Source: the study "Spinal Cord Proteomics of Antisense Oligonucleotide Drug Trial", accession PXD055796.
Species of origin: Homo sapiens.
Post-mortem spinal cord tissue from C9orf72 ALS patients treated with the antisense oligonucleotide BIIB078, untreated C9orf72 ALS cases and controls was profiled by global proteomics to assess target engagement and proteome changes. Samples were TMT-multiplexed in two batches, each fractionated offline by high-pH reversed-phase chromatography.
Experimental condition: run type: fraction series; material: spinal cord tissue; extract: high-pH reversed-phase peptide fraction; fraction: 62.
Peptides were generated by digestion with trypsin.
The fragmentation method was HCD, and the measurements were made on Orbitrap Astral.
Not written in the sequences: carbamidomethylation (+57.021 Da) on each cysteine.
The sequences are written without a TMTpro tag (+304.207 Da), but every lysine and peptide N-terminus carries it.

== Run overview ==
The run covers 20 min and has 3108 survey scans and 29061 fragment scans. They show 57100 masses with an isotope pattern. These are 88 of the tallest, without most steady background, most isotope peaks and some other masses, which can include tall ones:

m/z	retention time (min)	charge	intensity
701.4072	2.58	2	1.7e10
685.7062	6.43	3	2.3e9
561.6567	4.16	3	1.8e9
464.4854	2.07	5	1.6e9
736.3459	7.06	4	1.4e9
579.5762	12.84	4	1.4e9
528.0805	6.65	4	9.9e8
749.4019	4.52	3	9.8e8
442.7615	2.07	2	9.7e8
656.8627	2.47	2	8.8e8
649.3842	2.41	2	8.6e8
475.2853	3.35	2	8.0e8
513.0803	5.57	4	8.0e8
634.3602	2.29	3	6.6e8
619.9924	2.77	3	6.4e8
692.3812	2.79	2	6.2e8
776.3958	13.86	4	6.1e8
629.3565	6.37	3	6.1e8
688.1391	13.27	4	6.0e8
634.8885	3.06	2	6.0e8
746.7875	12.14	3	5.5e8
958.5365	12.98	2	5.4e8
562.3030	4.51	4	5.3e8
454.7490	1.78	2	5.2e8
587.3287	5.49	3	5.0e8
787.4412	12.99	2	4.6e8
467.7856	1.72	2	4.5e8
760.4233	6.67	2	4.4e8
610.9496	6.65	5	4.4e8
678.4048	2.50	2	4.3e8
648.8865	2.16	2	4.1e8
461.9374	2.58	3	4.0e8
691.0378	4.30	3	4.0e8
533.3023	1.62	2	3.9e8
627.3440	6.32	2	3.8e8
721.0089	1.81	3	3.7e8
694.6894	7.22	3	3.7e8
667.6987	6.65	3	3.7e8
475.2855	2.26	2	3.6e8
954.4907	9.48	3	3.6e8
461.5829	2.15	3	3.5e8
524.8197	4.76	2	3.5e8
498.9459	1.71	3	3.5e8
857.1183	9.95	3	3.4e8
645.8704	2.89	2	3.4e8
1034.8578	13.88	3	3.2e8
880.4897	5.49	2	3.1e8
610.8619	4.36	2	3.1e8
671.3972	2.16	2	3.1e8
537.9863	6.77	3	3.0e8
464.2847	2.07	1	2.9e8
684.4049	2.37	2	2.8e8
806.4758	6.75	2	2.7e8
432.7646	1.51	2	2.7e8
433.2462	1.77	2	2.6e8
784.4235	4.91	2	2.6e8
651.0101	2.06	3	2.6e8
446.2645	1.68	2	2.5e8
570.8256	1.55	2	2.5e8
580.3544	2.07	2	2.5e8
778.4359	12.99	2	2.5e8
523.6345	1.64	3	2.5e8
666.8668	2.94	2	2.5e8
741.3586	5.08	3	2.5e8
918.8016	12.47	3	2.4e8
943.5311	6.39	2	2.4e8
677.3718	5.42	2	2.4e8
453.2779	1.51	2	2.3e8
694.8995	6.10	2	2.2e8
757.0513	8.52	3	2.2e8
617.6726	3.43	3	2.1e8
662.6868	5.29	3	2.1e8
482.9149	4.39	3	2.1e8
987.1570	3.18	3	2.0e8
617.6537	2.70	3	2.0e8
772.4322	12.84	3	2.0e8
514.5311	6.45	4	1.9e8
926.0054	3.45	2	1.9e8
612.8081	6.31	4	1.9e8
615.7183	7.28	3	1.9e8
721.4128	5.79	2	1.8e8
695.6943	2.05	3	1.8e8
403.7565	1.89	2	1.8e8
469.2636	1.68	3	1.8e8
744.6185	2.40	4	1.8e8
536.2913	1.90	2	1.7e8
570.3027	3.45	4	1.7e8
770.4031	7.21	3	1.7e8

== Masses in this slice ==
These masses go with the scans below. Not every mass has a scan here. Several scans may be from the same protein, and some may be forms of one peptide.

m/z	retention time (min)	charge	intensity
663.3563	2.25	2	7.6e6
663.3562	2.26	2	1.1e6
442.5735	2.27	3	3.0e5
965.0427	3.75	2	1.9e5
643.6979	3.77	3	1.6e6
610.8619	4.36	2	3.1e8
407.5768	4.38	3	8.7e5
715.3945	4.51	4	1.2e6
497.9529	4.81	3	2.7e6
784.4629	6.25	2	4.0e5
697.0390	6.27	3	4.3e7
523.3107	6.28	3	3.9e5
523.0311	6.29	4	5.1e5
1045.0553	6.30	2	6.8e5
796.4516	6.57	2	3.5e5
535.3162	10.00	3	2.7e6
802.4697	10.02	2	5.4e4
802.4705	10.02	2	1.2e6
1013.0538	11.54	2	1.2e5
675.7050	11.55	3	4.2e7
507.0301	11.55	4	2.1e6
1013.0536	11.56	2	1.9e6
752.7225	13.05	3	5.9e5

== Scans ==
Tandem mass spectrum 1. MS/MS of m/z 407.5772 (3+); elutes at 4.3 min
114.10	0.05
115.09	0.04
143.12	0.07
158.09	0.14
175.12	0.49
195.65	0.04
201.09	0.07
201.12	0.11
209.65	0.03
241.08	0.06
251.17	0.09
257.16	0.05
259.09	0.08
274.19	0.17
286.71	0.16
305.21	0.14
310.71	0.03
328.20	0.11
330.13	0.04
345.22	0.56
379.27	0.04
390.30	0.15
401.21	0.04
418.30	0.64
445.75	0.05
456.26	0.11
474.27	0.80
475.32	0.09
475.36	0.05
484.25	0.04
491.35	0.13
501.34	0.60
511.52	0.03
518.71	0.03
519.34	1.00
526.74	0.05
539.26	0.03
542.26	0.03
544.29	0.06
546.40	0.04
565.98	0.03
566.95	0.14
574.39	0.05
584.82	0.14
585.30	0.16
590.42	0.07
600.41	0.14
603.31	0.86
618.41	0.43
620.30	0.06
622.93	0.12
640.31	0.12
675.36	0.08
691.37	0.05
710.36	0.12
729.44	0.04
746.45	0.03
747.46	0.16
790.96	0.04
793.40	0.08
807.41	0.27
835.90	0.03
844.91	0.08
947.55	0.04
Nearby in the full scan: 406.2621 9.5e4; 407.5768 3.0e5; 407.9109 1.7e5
Ions assigned: 175.12: y1 +R, 274.19: y2 +V, 345.22: y3 +A, 474.27: y4 +E, 603.31: y5 +E, 418.30: b1 +L, 519.34: b2 +T, 618.41: b3 +V, 747.46: b4 +E, 947.55: b6 +EA, 158.09: y1-17, 257.16: y2-17, 328.20: y3-17, 456.26: y4-18, 585.30: y5-18, 501.34: b2-18, 600.41: b3-18, 729.44: b4-18, 390.30: a1, 491.35: a2, 590.42: a3, 201.09: internal EA, 201.12: internal TV, 241.08: internal EE-18, 259.09: internal EE, 330.13: internal EEA, 305.21: whole tag
Possible identities:
1. LTVEEAVR [99%]
Source protein: Plectin (PLEC, Q15149) (or a close relative)

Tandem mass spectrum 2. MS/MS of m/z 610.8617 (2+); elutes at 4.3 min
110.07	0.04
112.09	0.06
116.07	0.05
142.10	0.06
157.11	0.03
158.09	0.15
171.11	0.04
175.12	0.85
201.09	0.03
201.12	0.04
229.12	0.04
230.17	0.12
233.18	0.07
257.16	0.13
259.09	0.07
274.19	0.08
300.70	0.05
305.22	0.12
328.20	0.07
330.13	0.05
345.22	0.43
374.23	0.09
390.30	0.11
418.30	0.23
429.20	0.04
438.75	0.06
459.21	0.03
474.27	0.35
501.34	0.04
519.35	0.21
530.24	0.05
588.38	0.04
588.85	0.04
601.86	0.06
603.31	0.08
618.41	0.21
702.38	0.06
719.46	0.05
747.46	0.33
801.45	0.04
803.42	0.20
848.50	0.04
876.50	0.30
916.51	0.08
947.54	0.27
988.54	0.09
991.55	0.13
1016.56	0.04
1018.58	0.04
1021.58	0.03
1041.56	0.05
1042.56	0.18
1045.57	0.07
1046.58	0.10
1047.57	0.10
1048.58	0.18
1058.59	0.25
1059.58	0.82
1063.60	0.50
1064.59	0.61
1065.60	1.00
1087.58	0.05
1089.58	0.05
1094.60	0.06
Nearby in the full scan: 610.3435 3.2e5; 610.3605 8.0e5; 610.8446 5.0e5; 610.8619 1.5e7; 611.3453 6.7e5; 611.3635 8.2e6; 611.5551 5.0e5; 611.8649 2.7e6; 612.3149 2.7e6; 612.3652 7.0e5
The same neutral mass as scan 1, at another charge and at about the same time. The peaks in common include scan 1's b3, b4, b6, y1, y2, y3, y4 and y5.
Ions assigned: 175.12: y1 +R, 274.19: y2 +V, 345.22: y3 +A, 474.27: y4 +E, 603.31: y5 +E, 702.38: y6 +V, 803.42: y7 +T, 418.30: b1 +L, 519.35: b2 +T, 618.41: b3 +V, 747.46: b4 +E, 876.50: b5 +E, 947.54: b6 +A, 157.11: y1-18, 158.09: y1-17, 257.16: y2-17, 328.20: y3-17, 501.34: b2-18, 390.30: a1, 719.46: a4, 848.50: a5, 601.86: precursor-18^2+, 171.11: internal AV, 201.09: internal EA, 201.12: internal TV, 229.12: internal VE, 259.09: internal EE, 330.13: internal EEA, 429.20: internal VEEA, 459.21: internal TVEE, 112.09: immonium R-17, 305.22: whole tag
Possible identities:
1. LTVEEAVR [99%]
Source protein: Plectin (PLEC, Q15149) (or a close relative)

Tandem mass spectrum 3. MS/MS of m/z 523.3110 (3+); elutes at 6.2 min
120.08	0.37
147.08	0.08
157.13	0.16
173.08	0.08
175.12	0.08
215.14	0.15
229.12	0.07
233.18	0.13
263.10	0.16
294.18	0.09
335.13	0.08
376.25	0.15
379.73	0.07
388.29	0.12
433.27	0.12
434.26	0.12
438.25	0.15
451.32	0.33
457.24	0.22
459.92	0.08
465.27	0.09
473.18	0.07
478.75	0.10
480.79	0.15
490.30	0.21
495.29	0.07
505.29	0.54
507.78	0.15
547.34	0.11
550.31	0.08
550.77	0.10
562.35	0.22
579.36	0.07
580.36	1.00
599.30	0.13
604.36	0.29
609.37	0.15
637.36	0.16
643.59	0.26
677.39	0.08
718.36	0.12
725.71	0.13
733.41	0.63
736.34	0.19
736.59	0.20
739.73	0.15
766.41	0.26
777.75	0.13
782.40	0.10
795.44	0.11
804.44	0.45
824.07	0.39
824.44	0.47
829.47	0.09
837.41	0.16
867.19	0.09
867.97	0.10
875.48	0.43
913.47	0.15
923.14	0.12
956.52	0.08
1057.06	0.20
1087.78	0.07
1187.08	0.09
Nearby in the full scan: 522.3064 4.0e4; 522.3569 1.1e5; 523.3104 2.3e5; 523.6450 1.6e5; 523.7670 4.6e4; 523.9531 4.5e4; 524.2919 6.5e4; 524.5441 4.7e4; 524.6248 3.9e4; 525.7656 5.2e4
Ions assigned: 451.32: y1 +K, 580.36: y2 +E, 376.25: b1 +A, 505.29: b2 +E, 604.36: b3 +V, 733.41: b4 +E, 804.44: b5 +A, 875.48: b6 +A, 562.35: y2-18
Possible identities:
1. AEVEAALEK [99%]
Source protein: Plectin (PLEC, Q15149)

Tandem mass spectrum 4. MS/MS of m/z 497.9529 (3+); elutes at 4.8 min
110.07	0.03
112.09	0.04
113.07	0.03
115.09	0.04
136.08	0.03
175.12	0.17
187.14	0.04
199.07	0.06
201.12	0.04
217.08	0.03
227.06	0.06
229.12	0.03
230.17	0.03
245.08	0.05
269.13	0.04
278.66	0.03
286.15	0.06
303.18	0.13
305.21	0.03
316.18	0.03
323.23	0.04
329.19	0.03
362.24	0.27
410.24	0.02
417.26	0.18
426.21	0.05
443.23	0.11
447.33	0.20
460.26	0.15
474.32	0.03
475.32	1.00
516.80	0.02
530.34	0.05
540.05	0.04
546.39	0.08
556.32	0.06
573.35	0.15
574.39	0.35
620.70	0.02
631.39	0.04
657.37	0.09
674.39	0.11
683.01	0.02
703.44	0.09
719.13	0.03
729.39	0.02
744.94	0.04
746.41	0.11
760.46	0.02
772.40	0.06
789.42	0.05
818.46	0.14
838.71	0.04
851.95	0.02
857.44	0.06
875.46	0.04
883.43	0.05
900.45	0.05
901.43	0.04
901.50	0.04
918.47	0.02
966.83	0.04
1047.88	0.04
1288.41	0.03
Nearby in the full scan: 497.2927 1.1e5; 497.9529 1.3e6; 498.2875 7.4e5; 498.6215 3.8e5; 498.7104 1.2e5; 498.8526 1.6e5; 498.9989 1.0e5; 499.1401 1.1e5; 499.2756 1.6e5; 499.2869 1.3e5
Ions assigned: 175.12: y1 +R, 303.18: y2 +Q, 460.26: y3 +R(cit), 573.35: y4 +L, 674.39: y5 +T, 789.42: y6 +D, 918.47: y7 +E, 362.24: b1 +G, 475.32: b2 +L, 574.39: b3 +V, 703.44: b4 +E, 818.46: b5 +D, 286.15: y2-17, 443.23: y3-17, 556.32: y4-17, 278.66: y4-17^2+, 657.37: y5-17, 329.19: y5-17^2+, 772.40: y6-17, 900.45: y7-18, 901.43: y7-17, 901.50: b6-18, 447.33: a2, 546.39: a3, 199.07: internal DT-18, 201.12: internal VE-28, 217.08: internal DT, 227.06: internal ED-18, 229.12: internal VE, 245.08: internal ED, 112.09: immonium R-17, 305.21: whole tag
Possible identities:
1. GLVEDTLR(cit)QR [90%]
Source protein: Plectin (PLEC, Q15149)

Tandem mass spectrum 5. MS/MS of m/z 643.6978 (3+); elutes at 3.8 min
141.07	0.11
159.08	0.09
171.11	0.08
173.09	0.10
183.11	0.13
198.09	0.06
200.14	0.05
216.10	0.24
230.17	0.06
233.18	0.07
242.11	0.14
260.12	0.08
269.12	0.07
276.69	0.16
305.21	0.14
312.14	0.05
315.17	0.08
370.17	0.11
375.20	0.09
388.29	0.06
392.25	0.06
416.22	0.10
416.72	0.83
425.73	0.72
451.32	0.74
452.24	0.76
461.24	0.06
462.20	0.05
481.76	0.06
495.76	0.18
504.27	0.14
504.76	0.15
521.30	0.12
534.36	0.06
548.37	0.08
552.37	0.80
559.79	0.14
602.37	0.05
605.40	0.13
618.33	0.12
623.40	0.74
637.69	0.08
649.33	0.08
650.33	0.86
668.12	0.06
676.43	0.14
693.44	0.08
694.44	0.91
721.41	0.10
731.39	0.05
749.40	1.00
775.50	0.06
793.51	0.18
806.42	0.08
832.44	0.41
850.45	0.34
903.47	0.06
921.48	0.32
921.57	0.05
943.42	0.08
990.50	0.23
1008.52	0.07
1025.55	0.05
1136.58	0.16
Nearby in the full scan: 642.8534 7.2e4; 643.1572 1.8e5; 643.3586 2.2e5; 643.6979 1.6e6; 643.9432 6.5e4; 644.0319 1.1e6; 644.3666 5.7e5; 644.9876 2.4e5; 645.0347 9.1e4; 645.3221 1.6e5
Ions assigned: 451.32: y1 +K, 552.37: y2 +T, 276.69: y2^2+, 623.40: y3 +A, 694.44: y4 +A, 793.51: y5 +V, 921.57: y6 +Q, 392.25: b1 +S, 650.33: b3 +EE, 749.40: b4 +V, 850.45: b5 +T, 921.48: b6 +A, 1008.52: b7 +S, 1136.58: b8 +Q, 534.36: y2-18, 605.40: y3-18, 676.43: y4-18, 775.50: y5-18, 731.39: b4-18, 832.44: b5-18, 903.47: b6-18, 990.50: b7-18, 721.41: a4, 637.69: precursor-18^3+, 141.07: internal AS-18, 159.08: internal AS, 171.11: internal VA, 173.09: internal TA, 198.09: internal SQ-18, 216.10: internal SQ, 242.11: internal TAS-18, 260.12: internal TAS, 315.17: internal SQV, 305.21: whole tag
Possible identities:
1. SEEVTASQVAATK [99%]
Source protein: Plectin (PLEC, Q15149)

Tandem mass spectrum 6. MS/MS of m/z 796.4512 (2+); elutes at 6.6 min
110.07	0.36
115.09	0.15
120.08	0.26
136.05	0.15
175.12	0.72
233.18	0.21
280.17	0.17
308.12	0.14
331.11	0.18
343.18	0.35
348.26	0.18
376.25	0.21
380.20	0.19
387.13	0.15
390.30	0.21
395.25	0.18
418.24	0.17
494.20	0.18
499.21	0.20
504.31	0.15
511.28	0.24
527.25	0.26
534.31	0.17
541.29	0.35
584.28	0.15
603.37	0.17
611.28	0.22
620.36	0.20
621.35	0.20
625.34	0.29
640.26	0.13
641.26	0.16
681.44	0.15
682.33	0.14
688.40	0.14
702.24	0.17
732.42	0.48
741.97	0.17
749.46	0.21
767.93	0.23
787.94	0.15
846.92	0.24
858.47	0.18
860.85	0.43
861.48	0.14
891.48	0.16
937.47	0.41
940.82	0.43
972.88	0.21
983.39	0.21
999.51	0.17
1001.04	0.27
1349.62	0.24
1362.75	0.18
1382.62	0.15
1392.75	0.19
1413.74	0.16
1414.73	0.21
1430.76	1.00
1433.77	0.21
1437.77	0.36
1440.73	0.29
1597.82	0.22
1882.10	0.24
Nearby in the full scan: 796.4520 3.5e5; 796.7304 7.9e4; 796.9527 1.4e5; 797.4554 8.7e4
Ions assigned: 175.12: y1 +R, 376.25: b1 +A, 504.31: b2 +Q, 603.37: b3 +V, 732.42: b4 +E, 348.26: a1, 787.94: precursor-17^2+
Possible identities:
1. AQVEQELTTLR [90%]
Source protein: Plectin (PLEC, Q15149)

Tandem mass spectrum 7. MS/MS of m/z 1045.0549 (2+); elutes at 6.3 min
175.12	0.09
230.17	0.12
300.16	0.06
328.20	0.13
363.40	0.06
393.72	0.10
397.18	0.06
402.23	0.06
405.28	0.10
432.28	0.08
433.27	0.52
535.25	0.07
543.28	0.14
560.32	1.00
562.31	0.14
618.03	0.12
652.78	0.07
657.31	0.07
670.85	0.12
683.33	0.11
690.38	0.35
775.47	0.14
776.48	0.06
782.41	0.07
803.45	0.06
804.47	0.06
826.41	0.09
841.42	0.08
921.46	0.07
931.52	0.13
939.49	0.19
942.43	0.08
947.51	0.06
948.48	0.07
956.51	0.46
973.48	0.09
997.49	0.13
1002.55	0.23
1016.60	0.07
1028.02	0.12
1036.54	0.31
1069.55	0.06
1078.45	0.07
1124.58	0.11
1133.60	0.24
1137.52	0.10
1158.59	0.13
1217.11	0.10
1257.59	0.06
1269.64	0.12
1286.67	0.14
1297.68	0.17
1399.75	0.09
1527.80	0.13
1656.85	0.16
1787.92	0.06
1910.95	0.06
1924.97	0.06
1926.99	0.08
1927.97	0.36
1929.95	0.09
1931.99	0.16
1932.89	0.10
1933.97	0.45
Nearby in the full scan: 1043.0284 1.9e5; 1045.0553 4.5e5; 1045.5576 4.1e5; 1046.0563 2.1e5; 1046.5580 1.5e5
Ions assigned: 175.12: y1 +R, 560.32: y5, 956.51: y9, 1158.59: y11 +AM, 1286.67: y12 +Q, 1399.75: y13 +I, 1527.80: y14 +Q, 1656.85: y15 +E, 433.27: b1 +Q, 562.31: b2 +E, 690.38: b3 +Q, 803.45: b4 +I, 931.52: b5 +Q, 1002.55: b6 +A, 1133.60: b7 +M, 328.20: y3-17, 543.28: y5-17, 939.49: y9-17, 1069.55: y10-18, 1269.64: y12-17, 405.28: a1, 775.47: a4, 1036.54: precursor-17^2+, 300.16: internal LAD
Possible identities:
1. QEQIQAMPLADSQAVR [99%]
Source protein: Plectin (PLEC, Q15149)

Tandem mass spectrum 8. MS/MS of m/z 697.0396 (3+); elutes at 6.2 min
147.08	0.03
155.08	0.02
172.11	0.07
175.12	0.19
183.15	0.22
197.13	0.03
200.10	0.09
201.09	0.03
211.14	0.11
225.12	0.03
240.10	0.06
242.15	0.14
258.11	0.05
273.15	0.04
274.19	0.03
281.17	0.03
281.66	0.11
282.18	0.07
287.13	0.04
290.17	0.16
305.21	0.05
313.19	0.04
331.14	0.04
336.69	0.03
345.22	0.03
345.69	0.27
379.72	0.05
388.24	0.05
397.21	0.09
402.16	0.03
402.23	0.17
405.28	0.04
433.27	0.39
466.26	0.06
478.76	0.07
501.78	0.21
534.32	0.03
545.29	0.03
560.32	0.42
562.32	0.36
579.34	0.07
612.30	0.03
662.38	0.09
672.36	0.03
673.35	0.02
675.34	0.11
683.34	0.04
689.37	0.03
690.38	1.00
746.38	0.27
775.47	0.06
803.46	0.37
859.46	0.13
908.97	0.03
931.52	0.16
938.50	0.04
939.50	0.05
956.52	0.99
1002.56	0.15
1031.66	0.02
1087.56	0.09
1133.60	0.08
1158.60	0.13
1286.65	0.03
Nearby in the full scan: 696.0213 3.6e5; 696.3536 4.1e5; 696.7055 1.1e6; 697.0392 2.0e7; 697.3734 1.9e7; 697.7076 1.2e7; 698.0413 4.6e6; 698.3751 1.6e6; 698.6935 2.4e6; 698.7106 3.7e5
Same neutral mass as scan 7, in a different charge state and at about the same time. Recurring here: scan 7's b5, b6, b7, y1, y5, y9, y11 and y12.
Ions assigned: 175.12: y1 +R, 274.19: y2 +V, 345.22: y3 +A, 560.32: y5 +SQ, 675.34: y6 +D, 746.38: y7 +A, 859.46: y8 +L, 956.52: y9 +P, 478.76: y9^2+, 1087.56: y10 +M, 1158.60: y11 +A, 1286.65: y12 +Q, 433.27: b1 +Q, 562.32: b2 +E, 690.38: b3 +Q, 803.46: b4 +I, 931.52: b5 +Q, 1002.56: b6 +A, 1133.60: b7 +M, 938.50: y9-18, 939.50: y9-17, 545.29: b2-17, 672.36: b3-18, 673.35: b3-17, 405.28: a1, 534.32: a2, 662.38: a3, 775.47: a4, 172.11: internal QA-28, 183.15: internal PL-28, 200.10: internal QA, 211.14: internal PL, 240.10: internal EQ-18, 242.15: internal QI, 258.11: internal EQ, 282.18: internal PLA, 287.13: internal SQA, 313.19: internal IQA, 331.14: internal QAM, 397.21: internal PLAD, 402.16: internal ADSQ, 612.30: internal PLADSQ, 305.21: whole tag
Possible identities:
1. QEQIQAMPLADSQAVR [99%]
Source protein: Plectin (PLEC, Q15149)

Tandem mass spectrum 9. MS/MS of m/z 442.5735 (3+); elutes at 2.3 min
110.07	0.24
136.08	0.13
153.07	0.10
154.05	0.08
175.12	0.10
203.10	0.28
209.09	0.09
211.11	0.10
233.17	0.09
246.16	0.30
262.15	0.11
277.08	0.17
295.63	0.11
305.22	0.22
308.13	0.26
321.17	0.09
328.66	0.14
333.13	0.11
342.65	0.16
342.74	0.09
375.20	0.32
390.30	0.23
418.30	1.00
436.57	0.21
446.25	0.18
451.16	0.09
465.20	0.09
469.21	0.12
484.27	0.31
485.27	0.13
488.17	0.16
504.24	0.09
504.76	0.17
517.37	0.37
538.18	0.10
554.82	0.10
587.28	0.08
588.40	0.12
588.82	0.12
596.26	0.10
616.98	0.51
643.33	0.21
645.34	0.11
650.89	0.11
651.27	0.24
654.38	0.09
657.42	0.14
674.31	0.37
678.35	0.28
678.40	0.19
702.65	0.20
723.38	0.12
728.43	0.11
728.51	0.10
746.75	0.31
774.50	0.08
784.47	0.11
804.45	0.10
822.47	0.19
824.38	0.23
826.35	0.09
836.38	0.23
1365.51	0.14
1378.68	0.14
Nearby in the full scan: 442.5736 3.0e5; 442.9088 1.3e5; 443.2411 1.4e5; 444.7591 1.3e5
Ions assigned: 175.12: y1 +R, 246.16: y2 +A, 375.20: y3 +E, 504.24: y4 +E, 651.27: y5 +M(ox), 418.30: b1 +L, 517.37: b2 +V, 588.40: b3 +A, 822.47: b5 +SM(ox), 674.31: y6-64, 657.42: b4-18, 804.45: b5-18, 390.30: a1, 436.57: precursor-18^3+
Possible identities:
1. LVASM(ox)EEAR [99%]
Source protein: Plectin (PLEC, Q15149)

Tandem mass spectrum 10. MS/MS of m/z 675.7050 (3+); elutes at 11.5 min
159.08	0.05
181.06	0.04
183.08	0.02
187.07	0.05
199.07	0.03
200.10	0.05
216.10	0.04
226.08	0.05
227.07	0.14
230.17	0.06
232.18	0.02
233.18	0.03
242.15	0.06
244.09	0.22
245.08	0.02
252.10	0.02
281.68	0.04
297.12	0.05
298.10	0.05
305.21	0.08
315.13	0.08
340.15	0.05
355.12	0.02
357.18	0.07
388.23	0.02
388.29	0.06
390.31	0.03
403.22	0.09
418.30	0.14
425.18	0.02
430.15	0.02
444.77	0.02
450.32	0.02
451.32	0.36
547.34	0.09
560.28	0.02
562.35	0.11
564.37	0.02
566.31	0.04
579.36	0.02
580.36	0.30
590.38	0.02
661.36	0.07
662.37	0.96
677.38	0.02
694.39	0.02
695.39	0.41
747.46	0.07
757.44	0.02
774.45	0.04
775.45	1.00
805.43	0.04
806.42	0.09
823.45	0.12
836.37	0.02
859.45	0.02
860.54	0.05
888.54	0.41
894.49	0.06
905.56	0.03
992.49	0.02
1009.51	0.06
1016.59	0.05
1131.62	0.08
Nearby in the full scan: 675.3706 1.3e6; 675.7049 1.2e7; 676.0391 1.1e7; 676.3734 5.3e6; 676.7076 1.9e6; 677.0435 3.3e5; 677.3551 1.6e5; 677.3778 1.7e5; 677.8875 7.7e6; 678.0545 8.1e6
Ions assigned: 451.32: y1 +K, 580.36: y2 +E, 695.39: y3 +D, 823.45: y4 +Q, 894.49: y5 +A, 1009.51: y6 +D, 418.30: b1 +L, 547.34: b2 +E, 662.37: b3 +D, 775.45: b4 +L, 888.54: b5 +L, 1016.59: b6 +Q, 1131.62: b7 +D, 562.35: y2-18, 281.68: y2-18^2+, 677.38: y3-18, 805.43: y4-18, 806.42: y4-17, 403.22: y4-18^2+, 992.49: y6-17, 560.28: y7-18^2+, 757.44: b4-18, 390.31: a1, 747.46: a4, 860.54: a5, 159.08: internal DA-28, 187.07: internal DA, 200.10: internal AQ, 216.10: internal QD-28, 227.07: internal ED-18, 242.15: internal LQ, 244.09: internal QD, 245.08: internal ED, 315.13: internal QDA, 357.18: internal LQD, 430.15: internal DAQD, 305.21: whole tag
Possible identities:
1. LEDLLQDAQDEK [99%]
Source protein: Plectin (PLEC, Q15149)

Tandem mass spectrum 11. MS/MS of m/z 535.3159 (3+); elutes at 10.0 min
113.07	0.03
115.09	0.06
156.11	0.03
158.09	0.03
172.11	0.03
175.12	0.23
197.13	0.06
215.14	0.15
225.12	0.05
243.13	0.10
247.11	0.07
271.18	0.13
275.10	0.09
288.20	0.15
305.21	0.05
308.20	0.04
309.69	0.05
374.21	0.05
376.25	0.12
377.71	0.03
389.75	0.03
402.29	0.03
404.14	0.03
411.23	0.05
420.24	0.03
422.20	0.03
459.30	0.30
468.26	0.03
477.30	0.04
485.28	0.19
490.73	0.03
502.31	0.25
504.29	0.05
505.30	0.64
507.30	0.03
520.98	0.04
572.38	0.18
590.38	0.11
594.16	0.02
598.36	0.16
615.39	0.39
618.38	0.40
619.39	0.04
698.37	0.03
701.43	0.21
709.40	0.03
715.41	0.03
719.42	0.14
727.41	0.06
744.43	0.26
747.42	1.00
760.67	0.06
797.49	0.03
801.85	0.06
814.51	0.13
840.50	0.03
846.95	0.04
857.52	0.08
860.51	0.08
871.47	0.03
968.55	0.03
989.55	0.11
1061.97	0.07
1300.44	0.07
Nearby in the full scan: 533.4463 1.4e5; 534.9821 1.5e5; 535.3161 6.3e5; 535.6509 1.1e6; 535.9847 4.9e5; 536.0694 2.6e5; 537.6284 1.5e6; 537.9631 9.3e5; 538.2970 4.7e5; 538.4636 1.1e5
Ions assigned: 175.12: y1 +R, 288.20: y2 +I, 502.31: y4 +GR(cit), 615.39: y5 +L, 308.20: y5^2+, 744.43: y6 +E, 857.52: y7 +L, 376.25: b1 +A, 505.30: b2 +E, 618.38: b3 +L, 747.42: b4 +E, 860.51: b5 +L, 989.55: b6 +E, 715.41: b10^2+, 158.09: y1-17, 271.18: y2-17, 485.28: y4-17, 598.36: y5-17, 727.41: y6-17, 840.50: y7-17, 968.55: y8-18, 477.30: a2, 590.38: a3, 719.42: a4, 215.14: internal EL-28, 225.12: internal EL-18, 243.13: internal EL, 305.21: whole tag
Possible identities:
1. AELELELGR(cit)IR [90%]
Source protein: Plectin (PLEC, Q15149)

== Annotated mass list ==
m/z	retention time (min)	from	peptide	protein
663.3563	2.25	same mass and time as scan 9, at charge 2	LVASM(ox)EEAR	PLEC
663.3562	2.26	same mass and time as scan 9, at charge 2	LVASM(ox)EEAR	PLEC
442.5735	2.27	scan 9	LVASM(ox)EEAR	PLEC
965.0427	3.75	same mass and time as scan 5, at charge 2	SEEVTASQVAATK	PLEC
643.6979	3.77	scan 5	SEEVTASQVAATK	PLEC
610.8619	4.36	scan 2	LTVEEAVR	PLEC (or a close relative)
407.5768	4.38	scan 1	LTVEEAVR	PLEC (or a close relative)
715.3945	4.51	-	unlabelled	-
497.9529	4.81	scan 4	GLVEDTLR(cit)QR	PLEC
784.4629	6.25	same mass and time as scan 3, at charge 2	AEVEAALEK	PLEC
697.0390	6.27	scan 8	QEQIQAMPLADSQAVR	PLEC
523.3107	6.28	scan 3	AEVEAALEK	PLEC
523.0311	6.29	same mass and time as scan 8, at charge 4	QEQIQAMPLADSQAVR	PLEC
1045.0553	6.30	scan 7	QEQIQAMPLADSQAVR	PLEC
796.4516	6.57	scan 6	AQVEQELTTLR	PLEC
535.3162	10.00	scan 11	AELELELGR(cit)IR	PLEC
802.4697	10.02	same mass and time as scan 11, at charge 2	AELELELGR(cit)IR	PLEC
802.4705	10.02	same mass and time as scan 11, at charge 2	AELELELGR(cit)IR	PLEC
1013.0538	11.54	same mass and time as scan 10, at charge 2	LEDLLQDAQDEK	PLEC
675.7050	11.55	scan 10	LEDLLQDAQDEK	PLEC
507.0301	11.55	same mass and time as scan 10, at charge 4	LEDLLQDAQDEK	PLEC
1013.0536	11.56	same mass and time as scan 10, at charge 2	LEDLLQDAQDEK	PLEC
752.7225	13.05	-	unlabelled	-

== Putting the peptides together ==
- Scans 1, 2, 3, 4, 5, 6, 7, 8, 9, 10 and 11: 9 peptides of Plectin (PLEC, Q15149). These scans cover residues 897-908, 1367-1382, 1500-1508, 2048-2057, 2079-2089, 2319-2329, 2685-2693, 2749-2761 and 4122-4129 of its 4684 residues. 1 of the peptides could also come from a close relative.